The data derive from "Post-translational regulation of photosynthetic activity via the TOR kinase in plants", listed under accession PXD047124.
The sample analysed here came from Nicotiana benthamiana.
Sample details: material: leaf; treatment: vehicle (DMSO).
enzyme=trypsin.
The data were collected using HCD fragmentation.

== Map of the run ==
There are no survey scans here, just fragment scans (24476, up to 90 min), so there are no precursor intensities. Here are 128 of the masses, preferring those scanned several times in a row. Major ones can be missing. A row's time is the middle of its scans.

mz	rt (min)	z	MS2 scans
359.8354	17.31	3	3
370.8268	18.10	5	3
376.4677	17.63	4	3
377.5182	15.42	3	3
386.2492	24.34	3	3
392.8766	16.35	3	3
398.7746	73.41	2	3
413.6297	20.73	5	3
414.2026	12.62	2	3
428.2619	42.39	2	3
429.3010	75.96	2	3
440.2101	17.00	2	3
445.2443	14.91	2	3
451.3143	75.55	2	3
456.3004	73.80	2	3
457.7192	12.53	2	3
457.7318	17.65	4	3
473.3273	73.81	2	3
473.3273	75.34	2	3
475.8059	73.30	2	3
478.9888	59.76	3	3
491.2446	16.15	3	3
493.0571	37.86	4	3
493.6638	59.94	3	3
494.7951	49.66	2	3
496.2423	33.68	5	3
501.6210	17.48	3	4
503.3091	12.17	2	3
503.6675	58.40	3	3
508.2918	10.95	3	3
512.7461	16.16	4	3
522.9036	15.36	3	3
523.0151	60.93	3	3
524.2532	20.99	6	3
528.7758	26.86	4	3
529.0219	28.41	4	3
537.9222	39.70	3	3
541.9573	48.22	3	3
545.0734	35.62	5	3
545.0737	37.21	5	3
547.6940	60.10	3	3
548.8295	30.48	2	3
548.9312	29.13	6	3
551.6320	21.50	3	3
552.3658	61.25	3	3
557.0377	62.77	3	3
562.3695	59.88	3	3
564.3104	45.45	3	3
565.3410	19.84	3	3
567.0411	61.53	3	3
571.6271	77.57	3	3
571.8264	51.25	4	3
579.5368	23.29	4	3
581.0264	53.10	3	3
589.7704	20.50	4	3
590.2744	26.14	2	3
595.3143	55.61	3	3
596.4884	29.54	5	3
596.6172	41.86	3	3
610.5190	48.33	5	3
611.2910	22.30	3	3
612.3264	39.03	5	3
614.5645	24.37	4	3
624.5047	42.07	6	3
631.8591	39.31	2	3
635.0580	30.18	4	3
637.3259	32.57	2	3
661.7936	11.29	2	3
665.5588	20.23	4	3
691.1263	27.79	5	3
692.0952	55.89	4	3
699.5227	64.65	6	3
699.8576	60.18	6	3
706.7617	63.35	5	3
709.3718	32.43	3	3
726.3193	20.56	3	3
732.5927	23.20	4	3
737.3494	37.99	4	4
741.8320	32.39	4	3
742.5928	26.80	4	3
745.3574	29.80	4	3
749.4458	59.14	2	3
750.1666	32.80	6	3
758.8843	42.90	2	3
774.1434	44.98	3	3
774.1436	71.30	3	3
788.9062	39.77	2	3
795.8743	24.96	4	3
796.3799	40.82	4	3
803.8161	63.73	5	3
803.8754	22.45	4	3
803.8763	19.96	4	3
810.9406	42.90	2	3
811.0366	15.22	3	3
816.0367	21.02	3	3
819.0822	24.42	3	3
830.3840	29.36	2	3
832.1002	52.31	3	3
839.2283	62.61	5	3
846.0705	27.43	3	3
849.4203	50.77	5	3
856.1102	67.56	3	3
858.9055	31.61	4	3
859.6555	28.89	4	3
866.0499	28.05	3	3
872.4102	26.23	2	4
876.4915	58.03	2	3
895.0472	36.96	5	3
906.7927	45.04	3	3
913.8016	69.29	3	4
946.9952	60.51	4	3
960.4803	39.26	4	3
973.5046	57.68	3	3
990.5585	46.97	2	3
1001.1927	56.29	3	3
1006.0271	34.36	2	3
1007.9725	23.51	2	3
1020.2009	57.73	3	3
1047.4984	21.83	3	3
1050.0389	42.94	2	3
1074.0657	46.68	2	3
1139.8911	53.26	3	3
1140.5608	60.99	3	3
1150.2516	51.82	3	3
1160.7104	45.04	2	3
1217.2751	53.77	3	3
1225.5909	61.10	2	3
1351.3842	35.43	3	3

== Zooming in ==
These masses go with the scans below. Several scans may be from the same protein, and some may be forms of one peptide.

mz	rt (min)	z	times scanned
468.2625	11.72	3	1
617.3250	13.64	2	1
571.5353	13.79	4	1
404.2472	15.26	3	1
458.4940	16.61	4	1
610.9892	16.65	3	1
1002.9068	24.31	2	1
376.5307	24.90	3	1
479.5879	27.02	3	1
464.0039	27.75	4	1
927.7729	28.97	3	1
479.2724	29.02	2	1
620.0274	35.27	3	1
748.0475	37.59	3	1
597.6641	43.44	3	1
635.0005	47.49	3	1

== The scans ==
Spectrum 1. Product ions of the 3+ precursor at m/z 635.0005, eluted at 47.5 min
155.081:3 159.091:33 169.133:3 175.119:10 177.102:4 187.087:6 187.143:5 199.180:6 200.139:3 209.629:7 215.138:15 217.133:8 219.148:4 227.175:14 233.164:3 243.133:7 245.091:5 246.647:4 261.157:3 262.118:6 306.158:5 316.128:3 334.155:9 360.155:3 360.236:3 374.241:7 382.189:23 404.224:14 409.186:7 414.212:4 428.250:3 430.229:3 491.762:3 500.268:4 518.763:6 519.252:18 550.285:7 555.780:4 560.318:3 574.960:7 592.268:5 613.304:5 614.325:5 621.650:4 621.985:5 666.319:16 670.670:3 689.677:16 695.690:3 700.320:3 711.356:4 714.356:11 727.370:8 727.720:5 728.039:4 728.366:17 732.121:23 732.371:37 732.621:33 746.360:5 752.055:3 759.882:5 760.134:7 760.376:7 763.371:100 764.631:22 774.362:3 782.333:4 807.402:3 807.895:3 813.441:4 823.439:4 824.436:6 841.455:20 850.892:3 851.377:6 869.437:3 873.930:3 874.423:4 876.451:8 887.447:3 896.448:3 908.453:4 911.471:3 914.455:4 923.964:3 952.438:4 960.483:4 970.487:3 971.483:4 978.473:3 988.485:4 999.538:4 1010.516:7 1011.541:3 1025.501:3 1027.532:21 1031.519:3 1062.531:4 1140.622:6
Candidate: KEGLWNLWIPFDSAAR, probability 0.99
Source protein: Acyl-CoA dehydrogenase family member 10 (LOC104213400, A0A1U7VH76, Nicotiana sylvestris)
Peak assignments: {"175.12": "y1+", "404.22": "y4+", "519.25": "y5+", "666.32": "y6+", "763.37": "y7+", "382.19": "y7++", "876.45": "y8+", "1062.53": "y9+", "428.25": "b4+", "614.33": "b5+", "728.37": "b6+", "841.46": "b7+", "1027.53": "b8+", "1140.62": "b9+", "824.44": "b7-NH3+", "1010.52": "b8-NH3+", "999.54": "a8+", "360.16": "int(PFD)", "414.21": "int(LWN)", "159.09": "Imm-W"}

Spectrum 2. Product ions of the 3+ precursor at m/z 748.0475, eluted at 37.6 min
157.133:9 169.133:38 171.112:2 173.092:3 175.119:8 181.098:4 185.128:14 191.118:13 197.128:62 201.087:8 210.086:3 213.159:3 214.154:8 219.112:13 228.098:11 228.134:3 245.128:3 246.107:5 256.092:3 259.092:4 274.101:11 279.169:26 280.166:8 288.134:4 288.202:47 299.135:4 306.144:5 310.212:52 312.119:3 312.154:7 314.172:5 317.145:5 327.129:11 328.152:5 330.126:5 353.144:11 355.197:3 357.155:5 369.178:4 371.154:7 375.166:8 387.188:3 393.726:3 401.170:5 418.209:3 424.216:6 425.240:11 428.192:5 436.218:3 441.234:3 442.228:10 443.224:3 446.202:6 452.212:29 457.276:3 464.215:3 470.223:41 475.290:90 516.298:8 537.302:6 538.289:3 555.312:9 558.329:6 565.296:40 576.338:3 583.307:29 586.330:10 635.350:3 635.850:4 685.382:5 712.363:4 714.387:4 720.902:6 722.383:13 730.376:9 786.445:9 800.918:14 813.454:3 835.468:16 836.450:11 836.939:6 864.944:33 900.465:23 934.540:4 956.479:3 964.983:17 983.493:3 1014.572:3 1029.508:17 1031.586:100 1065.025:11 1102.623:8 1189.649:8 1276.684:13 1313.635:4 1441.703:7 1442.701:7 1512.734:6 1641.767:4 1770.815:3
Candidate: IAEEAGAC[Carbamidomethyl]AVMALERVPADIR, probability 0.99
Source protein: pyridoxal 5'-phosphate synthase (glutamine hydrolyzing) (LOC104246086, A0A1U7YLK6, Nicotiana sylvestris)
Peak assignments: {"175.12": "y1+", "288.20": "y2+", "635.85": "y11++", "685.38": "y12++", "720.90": "y13++", "800.92": "y14++", "864.94": "y16++", "900.47": "y17++", "964.98": "y18++", "1029.51": "y19++", "1065.03": "y20++", "185.13": "b2+", "314.17": "b3+", "956.48": "y18-NH3++", "157.13": "a2+"}

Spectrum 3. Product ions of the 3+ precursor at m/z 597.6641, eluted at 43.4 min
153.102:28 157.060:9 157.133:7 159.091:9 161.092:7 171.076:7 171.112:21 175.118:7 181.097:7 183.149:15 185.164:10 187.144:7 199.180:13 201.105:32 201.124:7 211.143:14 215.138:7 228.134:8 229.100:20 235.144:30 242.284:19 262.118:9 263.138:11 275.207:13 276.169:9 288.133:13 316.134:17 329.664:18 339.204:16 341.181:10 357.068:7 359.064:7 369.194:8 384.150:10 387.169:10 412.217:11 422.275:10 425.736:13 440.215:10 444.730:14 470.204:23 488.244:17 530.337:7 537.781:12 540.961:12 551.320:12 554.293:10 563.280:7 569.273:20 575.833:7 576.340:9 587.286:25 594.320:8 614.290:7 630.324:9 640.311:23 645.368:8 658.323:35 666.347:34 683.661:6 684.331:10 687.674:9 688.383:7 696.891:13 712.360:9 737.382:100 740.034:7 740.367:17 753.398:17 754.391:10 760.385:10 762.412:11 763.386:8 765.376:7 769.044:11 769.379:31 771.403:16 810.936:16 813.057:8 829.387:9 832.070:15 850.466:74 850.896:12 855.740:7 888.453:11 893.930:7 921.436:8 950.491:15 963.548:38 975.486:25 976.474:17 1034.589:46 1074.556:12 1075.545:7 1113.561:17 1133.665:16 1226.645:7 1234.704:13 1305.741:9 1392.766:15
Candidate: GLPMSATVALLADEFKK, probability 0.99
Source protein: G3BP-like protein (LOC104218087, A0A1U7VKB5, Nicotiana sylvestris)
Peak assignments: {"275.21": "y2+", "422.28": "y3+", "551.32": "y4+", "666.35": "y5+", "737.38": "y6+", "369.19": "y6++", "850.47": "y7+", "425.74": "y7++", "963.55": "y8+", "1034.59": "y9+", "1133.67": "y10+", "1234.70": "y11+", "1305.74": "y12+", "1392.77": "y13+", "696.89": "y13++", "762.41": "y14++", "810.94": "y15++", "540.96": "y15+++", "171.11": "b2+", "658.32": "b7+", "688.38": "y13-NH3++", "753.40": "y14-H2O++", "153.10": "b2-H2O+", "640.31": "b7-H2O+", "630.32": "a7+", "316.13": "int(PMS)", "387.17": "int(PMSA)", "587.29": "int(PMSATV)"}

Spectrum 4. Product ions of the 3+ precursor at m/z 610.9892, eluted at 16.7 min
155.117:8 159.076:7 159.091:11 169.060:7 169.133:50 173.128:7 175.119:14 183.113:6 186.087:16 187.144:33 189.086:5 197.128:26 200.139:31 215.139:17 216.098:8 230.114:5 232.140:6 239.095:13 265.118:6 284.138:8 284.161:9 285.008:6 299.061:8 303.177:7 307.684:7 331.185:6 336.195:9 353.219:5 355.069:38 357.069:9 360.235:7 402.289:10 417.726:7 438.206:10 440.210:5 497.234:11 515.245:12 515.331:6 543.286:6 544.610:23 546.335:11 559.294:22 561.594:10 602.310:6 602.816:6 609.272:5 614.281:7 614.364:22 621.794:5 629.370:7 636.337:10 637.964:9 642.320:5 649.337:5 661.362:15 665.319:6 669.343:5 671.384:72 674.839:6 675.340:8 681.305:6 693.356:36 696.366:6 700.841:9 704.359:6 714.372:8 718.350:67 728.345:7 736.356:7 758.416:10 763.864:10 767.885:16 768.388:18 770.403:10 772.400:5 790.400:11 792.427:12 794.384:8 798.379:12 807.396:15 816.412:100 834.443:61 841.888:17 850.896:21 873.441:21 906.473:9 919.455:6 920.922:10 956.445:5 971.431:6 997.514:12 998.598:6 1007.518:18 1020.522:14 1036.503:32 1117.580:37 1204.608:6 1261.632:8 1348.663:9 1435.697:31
Candidate: AKPVSSGSPWYGPDRVK, probability 0.99
Source protein: Chlorophyll a-b binding protein 16, chloroplastic (CAB16, P27492, Nicotiana tabacum) (or a close relative)
Peak assignments: {"614.36": "y5+", "307.68": "y5++", "671.38": "y6+", "336.20": "y6++", "834.44": "y7+", "417.73": "y7++", "1020.52": "y8+", "1117.58": "y9+", "559.29": "y9++", "1204.61": "y10+", "1261.63": "y11+", "1348.66": "y12+", "674.84": "y12++", "1435.70": "y13+", "718.35": "y13++", "767.89": "y14++", "816.41": "y15++", "544.61": "y15+++", "200.14": "b2+", "714.37": "b8+", "997.51": "b10+", "183.11": "b2-NH3+", "696.37": "b8-H2O+", "169.13": "int(PV-CO)", "197.13": "int(PV)", "284.14": "int(PW)", "284.16": "int(PVS)", "515.25": "int(PVSSGS)", "159.09": "Imm-W", "675.34": "y12++ isotope", "768.39": "y14++ isotope"}

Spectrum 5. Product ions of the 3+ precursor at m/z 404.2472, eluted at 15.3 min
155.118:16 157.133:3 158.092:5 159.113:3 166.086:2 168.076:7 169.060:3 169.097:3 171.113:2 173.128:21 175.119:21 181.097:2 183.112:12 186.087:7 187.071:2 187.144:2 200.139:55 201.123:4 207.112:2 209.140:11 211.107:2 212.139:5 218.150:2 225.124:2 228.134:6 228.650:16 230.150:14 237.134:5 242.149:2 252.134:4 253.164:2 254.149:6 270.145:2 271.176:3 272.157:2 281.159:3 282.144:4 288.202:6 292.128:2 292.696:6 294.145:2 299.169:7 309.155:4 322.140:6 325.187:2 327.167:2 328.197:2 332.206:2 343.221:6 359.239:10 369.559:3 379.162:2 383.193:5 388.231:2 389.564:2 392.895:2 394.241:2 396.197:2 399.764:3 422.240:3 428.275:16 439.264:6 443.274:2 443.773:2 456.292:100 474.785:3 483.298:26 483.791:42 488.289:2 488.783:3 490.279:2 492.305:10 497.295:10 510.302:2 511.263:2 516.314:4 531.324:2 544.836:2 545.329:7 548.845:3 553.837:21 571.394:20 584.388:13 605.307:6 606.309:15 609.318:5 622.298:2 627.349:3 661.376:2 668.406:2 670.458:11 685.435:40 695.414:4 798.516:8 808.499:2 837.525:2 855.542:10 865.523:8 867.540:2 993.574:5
Candidate: INGIQNVLALR, probability 0.90; INGQINVLALR, probability 0.05
Source protein: Methylenetetrahydrofolate reductase (J7EQ04, Nicotiana sylvestris)
Peak assignments (first sequence): {"175.12": "y1+", "288.20": "y2+", "359.24": "y3+", "571.39": "y5+", "685.44": "y6+", "343.22": "y6++", "492.31": "y9++", "228.13": "b2+", "158.09": "y1-NH3+", "271.18": "y2-NH3+", "668.41": "y6-NH3+", "483.79": "y9-NH3++", "211.11": "b2-NH3+", "200.14": "a2+", "299.17": "int(GIQ)"}

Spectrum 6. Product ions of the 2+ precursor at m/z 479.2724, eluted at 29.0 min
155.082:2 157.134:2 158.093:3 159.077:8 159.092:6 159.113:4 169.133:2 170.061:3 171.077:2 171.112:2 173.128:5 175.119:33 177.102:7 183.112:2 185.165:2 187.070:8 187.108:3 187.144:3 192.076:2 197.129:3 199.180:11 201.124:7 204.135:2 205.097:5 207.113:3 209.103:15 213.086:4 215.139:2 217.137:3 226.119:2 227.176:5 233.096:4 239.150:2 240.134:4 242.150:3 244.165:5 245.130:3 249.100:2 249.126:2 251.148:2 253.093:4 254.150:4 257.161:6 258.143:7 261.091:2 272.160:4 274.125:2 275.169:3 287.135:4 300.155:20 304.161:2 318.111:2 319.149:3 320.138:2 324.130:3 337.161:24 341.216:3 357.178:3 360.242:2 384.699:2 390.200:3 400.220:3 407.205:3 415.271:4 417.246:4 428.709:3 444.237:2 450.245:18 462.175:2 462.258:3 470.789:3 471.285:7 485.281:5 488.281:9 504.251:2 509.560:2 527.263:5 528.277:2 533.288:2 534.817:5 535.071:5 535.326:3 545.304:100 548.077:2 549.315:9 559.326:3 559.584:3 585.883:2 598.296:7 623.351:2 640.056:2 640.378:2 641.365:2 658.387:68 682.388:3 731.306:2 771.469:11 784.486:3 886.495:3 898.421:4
Candidate: ADILGALER, probability 0.99
Source protein: acid phosphatase (LOC104238243, A0A1U7XWJ3, Nicotiana sylvestris)
Peak assignments: {"175.12": "y1+", "304.16": "y2+", "417.25": "y3+", "488.28": "y4+", "545.30": "y5+", "658.39": "y6+", "771.47": "y7+", "886.50": "y8+", "187.07": "b2+", "300.16": "b3+", "158.09": "y1-NH3+", "287.14": "y2-NH3+", "400.22": "y3-NH3+", "528.28": "y5-NH3+", "640.38": "y6-H2O+", "641.37": "y6-NH3+", "159.08": "a2+", "272.16": "a3+", "171.11": "int(LG)", "199.18": "int(IL-CO)", "227.18": "int(IL)", "242.15": "int(LGA)"}

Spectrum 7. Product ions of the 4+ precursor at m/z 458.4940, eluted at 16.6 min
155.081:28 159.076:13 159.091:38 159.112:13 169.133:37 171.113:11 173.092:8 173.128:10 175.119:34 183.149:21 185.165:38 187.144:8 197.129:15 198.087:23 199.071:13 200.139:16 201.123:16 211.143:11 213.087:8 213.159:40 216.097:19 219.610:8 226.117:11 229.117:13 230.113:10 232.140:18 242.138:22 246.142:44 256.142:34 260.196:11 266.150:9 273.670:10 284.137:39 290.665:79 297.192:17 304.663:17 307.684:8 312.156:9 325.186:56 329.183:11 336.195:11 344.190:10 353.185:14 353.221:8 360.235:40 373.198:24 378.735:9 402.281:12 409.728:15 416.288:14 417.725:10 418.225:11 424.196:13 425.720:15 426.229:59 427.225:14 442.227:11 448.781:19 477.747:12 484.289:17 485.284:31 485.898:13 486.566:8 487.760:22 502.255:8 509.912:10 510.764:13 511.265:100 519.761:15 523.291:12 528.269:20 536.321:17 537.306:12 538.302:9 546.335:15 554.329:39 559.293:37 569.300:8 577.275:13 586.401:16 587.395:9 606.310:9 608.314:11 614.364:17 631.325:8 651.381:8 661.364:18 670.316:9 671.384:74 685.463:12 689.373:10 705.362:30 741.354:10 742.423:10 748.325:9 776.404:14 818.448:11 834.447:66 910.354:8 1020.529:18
Same neutral mass as scan 4, in a different charge state and at about the same time. Recurring here: that scan's y5+, y5++, y6+, y6++, y7+, y7++, y8+ and y9++.
Candidate: AKPVSSGSPWYGPDRVK, probability 0.99
Source protein: Chlorophyll a-b binding protein 16, chloroplastic (CAB16, P27492, Nicotiana tabacum) (or a close relative)
Peak assignments: {"402.28": "y3+", "614.36": "y5+", "307.68": "y5++", "671.38": "y6+", "336.20": "y6++", "834.45": "y7+", "417.73": "y7++", "1020.53": "y8+", "510.76": "y8++", "559.29": "y9++", "373.20": "y9+++", "631.33": "y11++", "200.14": "b2+", "297.19": "b3+", "502.26": "y8-NH3++", "159.09": "Imm-W", "418.23": "y7++ isotope"}

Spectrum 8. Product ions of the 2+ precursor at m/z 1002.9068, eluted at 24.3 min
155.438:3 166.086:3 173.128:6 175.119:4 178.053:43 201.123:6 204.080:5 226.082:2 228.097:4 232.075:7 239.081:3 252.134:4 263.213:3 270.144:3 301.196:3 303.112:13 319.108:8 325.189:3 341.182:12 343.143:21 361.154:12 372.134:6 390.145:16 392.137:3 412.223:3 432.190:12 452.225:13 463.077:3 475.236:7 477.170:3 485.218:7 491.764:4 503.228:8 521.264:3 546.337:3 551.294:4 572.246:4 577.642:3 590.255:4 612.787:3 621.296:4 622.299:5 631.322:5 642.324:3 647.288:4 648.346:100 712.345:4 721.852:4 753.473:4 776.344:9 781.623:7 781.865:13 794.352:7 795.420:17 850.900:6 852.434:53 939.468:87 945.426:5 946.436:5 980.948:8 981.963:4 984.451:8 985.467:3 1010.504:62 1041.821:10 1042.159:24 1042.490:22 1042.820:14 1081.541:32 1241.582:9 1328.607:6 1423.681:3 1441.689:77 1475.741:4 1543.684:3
Candidate: not identified

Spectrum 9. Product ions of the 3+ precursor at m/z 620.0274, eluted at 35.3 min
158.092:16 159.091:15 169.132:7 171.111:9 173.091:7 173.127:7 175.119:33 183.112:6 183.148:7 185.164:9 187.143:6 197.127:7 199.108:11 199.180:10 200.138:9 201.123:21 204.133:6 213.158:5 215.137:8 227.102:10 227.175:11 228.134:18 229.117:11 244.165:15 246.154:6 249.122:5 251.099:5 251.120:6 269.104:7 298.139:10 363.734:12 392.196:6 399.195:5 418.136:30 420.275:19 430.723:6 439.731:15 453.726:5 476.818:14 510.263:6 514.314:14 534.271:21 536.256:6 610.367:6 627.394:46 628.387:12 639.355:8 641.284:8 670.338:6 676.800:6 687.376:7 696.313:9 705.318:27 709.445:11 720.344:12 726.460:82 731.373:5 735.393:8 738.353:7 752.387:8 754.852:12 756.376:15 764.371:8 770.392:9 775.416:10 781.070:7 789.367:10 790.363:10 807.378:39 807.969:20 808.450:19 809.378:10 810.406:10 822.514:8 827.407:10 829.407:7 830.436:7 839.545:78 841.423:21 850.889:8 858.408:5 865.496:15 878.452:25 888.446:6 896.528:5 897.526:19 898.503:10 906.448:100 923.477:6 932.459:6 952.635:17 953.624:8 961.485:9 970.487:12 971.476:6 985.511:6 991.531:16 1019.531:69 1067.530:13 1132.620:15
Candidate: MFLRGDSVIIVLRNPK, probability 0.99
Source protein: Small nuclear ribonucleoprotein Sm D2 (LOC107815122, A0A1S4C4P7, Nicotiana tabacum)
Peak assignments: {"244.17": "y2+", "514.31": "y4+", "627.39": "y5+", "726.46": "y6+", "363.73": "y6++", "839.55": "y7+", "420.28": "y7++", "952.64": "y8+", "476.82": "y8++", "392.20": "b3+", "720.34": "b6+", "807.38": "b7+", "906.45": "b8+", "453.73": "b8++", "1019.53": "b9+", "510.26": "b9++", "1132.62": "b10+", "807.97": "b14++", "610.37": "y5-NH3+", "822.51": "y7-NH3+", "789.37": "b7-H2O+", "790.36": "b7-NH3+", "888.45": "b8-H2O+", "251.12": "a2+", "878.45": "a8+", "991.53": "a9+", "185.16": "int(VI-CO)", "199.18": "int(II-CO)", "213.16": "int(VI)", "227.18": "int(II)"}

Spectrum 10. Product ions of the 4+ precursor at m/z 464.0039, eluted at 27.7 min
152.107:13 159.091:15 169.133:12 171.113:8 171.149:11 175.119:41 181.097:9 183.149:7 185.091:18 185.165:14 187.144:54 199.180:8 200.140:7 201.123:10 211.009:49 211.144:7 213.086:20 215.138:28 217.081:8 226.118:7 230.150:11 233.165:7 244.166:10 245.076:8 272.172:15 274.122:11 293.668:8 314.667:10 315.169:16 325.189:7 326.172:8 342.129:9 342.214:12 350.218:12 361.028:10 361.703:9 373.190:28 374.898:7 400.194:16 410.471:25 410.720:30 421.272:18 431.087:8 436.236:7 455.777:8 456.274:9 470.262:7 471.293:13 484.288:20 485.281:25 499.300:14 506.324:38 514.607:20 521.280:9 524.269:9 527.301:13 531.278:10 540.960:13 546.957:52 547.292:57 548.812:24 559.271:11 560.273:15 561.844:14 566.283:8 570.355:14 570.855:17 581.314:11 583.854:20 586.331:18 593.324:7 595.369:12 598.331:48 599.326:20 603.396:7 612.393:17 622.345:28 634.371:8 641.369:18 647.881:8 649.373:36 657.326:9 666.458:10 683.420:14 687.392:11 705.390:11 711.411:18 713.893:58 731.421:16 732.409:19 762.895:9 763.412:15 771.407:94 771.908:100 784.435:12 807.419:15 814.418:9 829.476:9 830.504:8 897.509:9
Candidate: LTPDEMLRLPTGPKER, probability 0.99
Source protein: Uncharacterized protein LOC104240013 (LOC104240013, A0A1U7Y1J2, Nicotiana sylvestris)
Peak assignments: {"175.12": "y1+", "586.33": "y5+", "293.67": "y5++", "784.44": "y7+", "897.51": "y8+", "583.85": "y10++", "649.37": "y11++", "713.89": "y12++", "771.41": "y13++", "514.61": "y13+++", "546.96": "y14+++", "410.47": "y14++++", "215.14": "b2+", "762.90": "y13-NH3++", "187.14": "a2+", "342.13": "int(PDE)", "410.72": "y14++++ isotope", "547.29": "y14+++ isotope", "771.91": "y13++ isotope"}

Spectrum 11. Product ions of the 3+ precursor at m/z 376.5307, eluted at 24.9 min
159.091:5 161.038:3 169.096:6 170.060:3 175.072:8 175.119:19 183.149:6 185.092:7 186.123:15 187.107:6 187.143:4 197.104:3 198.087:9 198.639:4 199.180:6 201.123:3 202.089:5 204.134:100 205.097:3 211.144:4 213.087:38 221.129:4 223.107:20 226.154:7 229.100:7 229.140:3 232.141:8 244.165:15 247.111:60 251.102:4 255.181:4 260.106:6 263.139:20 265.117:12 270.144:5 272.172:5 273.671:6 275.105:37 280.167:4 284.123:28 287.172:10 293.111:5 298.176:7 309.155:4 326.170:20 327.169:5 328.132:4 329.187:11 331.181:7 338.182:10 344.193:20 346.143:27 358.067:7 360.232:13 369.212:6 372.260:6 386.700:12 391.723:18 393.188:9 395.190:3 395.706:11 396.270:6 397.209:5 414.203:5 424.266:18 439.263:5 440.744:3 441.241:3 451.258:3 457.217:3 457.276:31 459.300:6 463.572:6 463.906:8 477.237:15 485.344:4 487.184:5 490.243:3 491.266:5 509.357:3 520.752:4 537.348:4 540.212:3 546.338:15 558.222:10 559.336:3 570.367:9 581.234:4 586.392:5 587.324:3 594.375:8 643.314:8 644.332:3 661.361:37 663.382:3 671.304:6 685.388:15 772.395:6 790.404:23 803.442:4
Candidate: no confident match

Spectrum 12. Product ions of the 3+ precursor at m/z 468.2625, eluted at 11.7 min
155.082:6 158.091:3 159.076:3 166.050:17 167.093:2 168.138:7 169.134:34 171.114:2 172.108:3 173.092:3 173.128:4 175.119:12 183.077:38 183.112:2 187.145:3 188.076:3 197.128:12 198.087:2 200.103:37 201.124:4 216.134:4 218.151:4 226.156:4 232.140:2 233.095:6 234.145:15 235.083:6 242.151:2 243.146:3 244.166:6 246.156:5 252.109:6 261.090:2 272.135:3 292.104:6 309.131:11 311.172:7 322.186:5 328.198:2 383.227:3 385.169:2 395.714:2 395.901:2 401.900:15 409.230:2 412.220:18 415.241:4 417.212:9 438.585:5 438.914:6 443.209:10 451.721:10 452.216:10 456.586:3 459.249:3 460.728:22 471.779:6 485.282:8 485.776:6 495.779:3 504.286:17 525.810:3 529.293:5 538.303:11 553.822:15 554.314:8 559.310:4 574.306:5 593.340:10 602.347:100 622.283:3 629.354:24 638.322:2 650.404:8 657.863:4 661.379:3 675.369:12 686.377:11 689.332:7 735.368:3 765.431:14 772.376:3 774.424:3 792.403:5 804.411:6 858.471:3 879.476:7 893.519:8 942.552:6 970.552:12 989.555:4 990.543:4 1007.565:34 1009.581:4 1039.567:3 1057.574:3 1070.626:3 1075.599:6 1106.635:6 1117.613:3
Candidate: AQPVNKDRFISK, probability 0.90
Source protein: Small nuclear ribonucleoprotein Sm D2 (LOC107815122, A0A1S4C4P7, Nicotiana tabacum)
Peak assignments: {"234.15": "y2+", "650.40": "y5+", "765.43": "y6+", "893.52": "y7+", "1007.57": "y8+", "504.29": "y8++", "1106.64": "y9+", "553.82": "y9++", "602.35": "y10++", "401.90": "y10+++", "200.10": "b2+", "216.13": "y2-H2O+", "989.56": "y8-H2O+", "990.54": "y8-NH3+", "495.78": "y8-NH3++", "593.34": "y10-H2O++", "657.86": "y11-NH3++", "183.08": "b2-NH3+", "311.17": "b6-NH3++", "172.11": "a2+"}

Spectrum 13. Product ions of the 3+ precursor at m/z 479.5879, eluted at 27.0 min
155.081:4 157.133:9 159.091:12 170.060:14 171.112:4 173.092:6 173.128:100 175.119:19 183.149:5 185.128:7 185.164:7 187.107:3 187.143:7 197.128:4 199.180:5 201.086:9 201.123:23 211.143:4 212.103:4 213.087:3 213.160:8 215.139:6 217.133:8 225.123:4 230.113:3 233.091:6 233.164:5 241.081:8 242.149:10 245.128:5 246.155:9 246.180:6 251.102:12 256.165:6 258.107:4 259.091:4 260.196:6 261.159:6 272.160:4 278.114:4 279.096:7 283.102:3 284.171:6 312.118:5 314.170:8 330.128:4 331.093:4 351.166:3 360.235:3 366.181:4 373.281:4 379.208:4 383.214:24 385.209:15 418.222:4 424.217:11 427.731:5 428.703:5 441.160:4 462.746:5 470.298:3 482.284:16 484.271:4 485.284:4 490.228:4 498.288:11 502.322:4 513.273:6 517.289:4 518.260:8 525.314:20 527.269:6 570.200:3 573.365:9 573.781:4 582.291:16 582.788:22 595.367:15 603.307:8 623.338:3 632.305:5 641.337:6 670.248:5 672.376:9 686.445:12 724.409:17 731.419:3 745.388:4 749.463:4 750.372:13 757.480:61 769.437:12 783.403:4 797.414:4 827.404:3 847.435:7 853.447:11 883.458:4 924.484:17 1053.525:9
Candidate: AALQEAEELVHAR, probability 0.99
Source protein: Uncharacterized protein LOC104246514 (LOC104246514, A0A1U7Y932, Nicotiana sylvestris)
Peak assignments: {"175.12": "y1+", "246.16": "y2+", "383.21": "y3+", "482.28": "y4+", "595.37": "y5+", "724.41": "y6+", "853.45": "y7+", "924.48": "y8+", "462.75": "y8++", "1053.53": "y9+", "527.27": "y9++", "256.17": "b3+", "418.22": "y7-H2O++", "518.26": "y9-H2O++", "582.29": "y10-H2O++", "582.79": "y10-NH3++", "312.12": "int(EAE-H2O)", "330.13": "int(EAE)"}

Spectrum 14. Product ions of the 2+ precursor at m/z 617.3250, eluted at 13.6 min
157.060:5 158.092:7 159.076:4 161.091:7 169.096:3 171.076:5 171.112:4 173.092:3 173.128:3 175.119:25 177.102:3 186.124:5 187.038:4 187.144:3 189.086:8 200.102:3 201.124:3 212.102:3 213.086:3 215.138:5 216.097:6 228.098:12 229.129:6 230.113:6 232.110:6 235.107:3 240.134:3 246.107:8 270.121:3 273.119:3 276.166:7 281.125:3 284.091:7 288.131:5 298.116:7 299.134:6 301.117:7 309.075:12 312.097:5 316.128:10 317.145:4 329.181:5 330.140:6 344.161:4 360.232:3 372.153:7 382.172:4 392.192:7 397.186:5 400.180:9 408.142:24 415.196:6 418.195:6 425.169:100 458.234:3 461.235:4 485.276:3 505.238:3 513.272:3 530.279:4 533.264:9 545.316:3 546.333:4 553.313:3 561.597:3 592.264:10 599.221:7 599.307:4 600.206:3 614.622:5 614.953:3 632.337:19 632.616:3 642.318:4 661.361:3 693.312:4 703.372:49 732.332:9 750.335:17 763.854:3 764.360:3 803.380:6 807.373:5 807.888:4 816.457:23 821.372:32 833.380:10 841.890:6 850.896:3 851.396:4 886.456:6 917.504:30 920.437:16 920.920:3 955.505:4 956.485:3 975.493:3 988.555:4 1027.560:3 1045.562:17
Candidate: TSGATIAVQETR, probability 0.99
Source protein: Poly(RC)-binding protein 3-like (LOC104223695, A0A1U7WGU5, Nicotiana sylvestris)
Peak assignments: {"175.12": "y1+", "276.17": "y2+", "533.26": "y4+", "632.34": "y5+", "703.37": "y6+", "816.46": "y7+", "917.50": "y8+", "1045.56": "y10+", "189.09": "b2+", "246.11": "b3+", "317.15": "b4+", "418.20": "b5+", "158.09": "y1-NH3+", "1027.56": "y10-H2O+", "171.08": "b2-H2O+", "228.10": "b3-H2O+", "299.13": "b4-H2O+", "400.18": "b5-H2O+", "161.09": "a2+", "212.10": "int(GAT-H2O)", "216.10": "int(SGA)", "230.11": "int(GAT)"}

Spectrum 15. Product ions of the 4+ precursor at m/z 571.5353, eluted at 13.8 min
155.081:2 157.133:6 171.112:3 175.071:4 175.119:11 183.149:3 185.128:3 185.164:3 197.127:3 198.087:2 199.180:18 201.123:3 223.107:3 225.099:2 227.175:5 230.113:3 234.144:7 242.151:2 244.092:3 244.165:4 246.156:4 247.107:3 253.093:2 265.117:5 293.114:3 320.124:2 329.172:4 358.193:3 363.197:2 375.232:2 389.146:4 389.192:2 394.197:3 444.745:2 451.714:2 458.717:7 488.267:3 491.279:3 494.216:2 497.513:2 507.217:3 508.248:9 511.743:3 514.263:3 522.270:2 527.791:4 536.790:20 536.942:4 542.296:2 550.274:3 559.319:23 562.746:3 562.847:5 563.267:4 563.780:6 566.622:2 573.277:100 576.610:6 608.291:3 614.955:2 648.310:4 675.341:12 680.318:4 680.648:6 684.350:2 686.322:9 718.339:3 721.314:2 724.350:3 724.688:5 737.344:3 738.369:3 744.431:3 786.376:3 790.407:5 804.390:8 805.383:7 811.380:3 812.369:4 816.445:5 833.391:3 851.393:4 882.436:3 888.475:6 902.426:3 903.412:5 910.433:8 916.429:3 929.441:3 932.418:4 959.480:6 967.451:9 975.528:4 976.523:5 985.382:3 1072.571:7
Candidate: IIDVDHDSTNTPSGSGKPVSTR, probability 0.99
Source protein: Poly(RC)-binding protein 3-like (LOC104223695, A0A1U7WGU5, Nicotiana sylvestris)
Peak assignments: {"175.12": "y1+", "363.20": "y3+", "559.32": "y5+", "744.43": "y7+", "888.48": "y9+", "444.75": "y9++", "975.53": "y10+", "488.27": "y10++", "1072.57": "y11+", "536.79": "y11++", "358.19": "y11+++", "738.37": "y15++", "576.61": "y17+++", "614.96": "y18+++", "686.32": "y20+++", "227.18": "b2+", "542.30": "y5-NH3+", "527.79": "y11-H2O++", "675.34": "b6-H2O+", "902.43": "b18-H2O++", "199.18": "a2+", "514.26": "int(PSGSGK)", "976.52": "y10+ isotope"}

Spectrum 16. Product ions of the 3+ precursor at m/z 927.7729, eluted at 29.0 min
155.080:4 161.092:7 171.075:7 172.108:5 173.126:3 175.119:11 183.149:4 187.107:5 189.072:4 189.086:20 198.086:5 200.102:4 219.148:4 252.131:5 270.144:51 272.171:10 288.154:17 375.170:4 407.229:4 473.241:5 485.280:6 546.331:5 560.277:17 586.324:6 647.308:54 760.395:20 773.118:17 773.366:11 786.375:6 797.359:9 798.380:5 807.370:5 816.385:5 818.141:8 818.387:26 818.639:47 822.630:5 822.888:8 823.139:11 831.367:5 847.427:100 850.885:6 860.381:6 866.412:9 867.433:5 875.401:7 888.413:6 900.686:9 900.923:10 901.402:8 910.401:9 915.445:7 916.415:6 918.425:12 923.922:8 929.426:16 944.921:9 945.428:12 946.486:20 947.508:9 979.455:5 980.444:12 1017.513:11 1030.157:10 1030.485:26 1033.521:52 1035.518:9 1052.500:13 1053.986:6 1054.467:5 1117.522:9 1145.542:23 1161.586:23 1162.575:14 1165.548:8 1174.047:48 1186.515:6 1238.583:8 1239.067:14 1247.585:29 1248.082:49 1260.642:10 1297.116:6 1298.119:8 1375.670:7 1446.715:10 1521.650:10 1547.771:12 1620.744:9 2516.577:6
Candidate: TSVFGGEFQSGHTADVQSVSISSSNPR, probability 0.99
Source protein: Guanine nucleotide-binding protein subunit beta-1 (P93397, Nicotiana tabacum)
Peak assignments: {"175.12": "y1+", "272.17": "y2+", "473.24": "y4+", "560.28": "y5+", "647.31": "y6+", "760.40": "y7+", "847.43": "y8+", "946.49": "y9+", "1033.52": "y10+", "1161.59": "y11+", "1260.64": "y12+", "1375.67": "y13+", "1446.72": "y14+", "1547.77": "y15+", "1052.50": "y20++", "1145.54": "y22++", "1174.05": "y23++", "1247.59": "y24++", "1297.12": "y25++", "189.09": "b2+", "288.15": "b3+", "1521.65": "b15+", "1620.74": "b16+", "918.43": "b18++", "1165.55": "y23-NH3++", "1238.58": "y24-H2O++", "1239.07": "y24-NH3++", "171.08": "b2-H2O+", "270.14": "b3-H2O+", "807.37": "b8-H2O+", "161.09": "a2+", "187.11": "int(SV)", "1248.08": "y24++ isotope"}

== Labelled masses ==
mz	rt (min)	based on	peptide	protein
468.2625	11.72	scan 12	AQPVNKDRFISK	Small nuclear ribonucleoprotein Sm D2 (A0A1S4C4P7)
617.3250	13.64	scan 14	TSGATIAVQETR	Poly(RC)-binding protein 3-like (A0A1U7WGU5)
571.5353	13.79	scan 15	IIDVDHDSTNTPSGSGKPVSTR	Poly(RC)-binding protein 3-like (A0A1U7WGU5)
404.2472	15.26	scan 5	INGIQNVLALR	Methylenetetrahydrofolate reductase (J7EQ04)
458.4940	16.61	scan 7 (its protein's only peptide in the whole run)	AKPVSSGSPWYGPDRVK	CAB16 (or a close relative) (rests on one peptide)
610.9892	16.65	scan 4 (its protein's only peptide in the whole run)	AKPVSSGSPWYGPDRVK	CAB16 (or a close relative) (rests on one peptide)
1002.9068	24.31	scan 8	unassigned	-
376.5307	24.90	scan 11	unassigned	-
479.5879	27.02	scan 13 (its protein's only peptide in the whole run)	AALQEAEELVHAR	Uncharacterized protein LOC104246514 (A0A1U7Y932) (rests on one peptide)
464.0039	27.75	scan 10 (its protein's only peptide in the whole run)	LTPDEMLRLPTGPKER	Uncharacterized protein LOC104240013 (A0A1U7Y1J2) (rests on one peptide)
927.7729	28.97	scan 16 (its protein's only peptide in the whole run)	TSVFGGEFQSGHTADVQSVSISSSNPR	Guanine nucleotide-binding protein subunit beta-1 (P93397) (rests on one peptide)
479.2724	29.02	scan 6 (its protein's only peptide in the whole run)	ADILGALER	acid phosphatase (A0A1U7XWJ3) (rests on one peptide)
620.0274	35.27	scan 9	MFLRGDSVIIVLRNPK	Small nuclear ribonucleoprotein Sm D2 (A0A1S4C4P7)
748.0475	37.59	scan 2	IAEEAGAC[Carbamidomethyl]AVMALERVPADIR	pyridoxal 5'-phosphate synthase (glutamine hydrolyzing) (A0A1U7YLK6)
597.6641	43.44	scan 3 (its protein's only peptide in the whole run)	GLPMSATVALLADEFKK	G3BP-like protein (A0A1U7VKB5) (rests on one peptide)
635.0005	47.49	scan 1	KEGLWNLWIPFDSAAR	Acyl-CoA dehydrogenase family member 10 (A0A1U7VH76)

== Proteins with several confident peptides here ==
- Scans 9 and 12: 2 peptides of Small nuclear ribonucleoprotein Sm D2 (LOC107815122, A0A1S4C4P7, Nicotiana tabacum). These scans cover residues 81-108 of its 108 residues.
- Scans 14 and 15: 2 peptides of Poly(RC)-binding protein 3-like (LOC104223695, A0A1U7WGU5, Nicotiana sylvestris). These scans cover residues 194-215 and 422-433 of its 518 residues.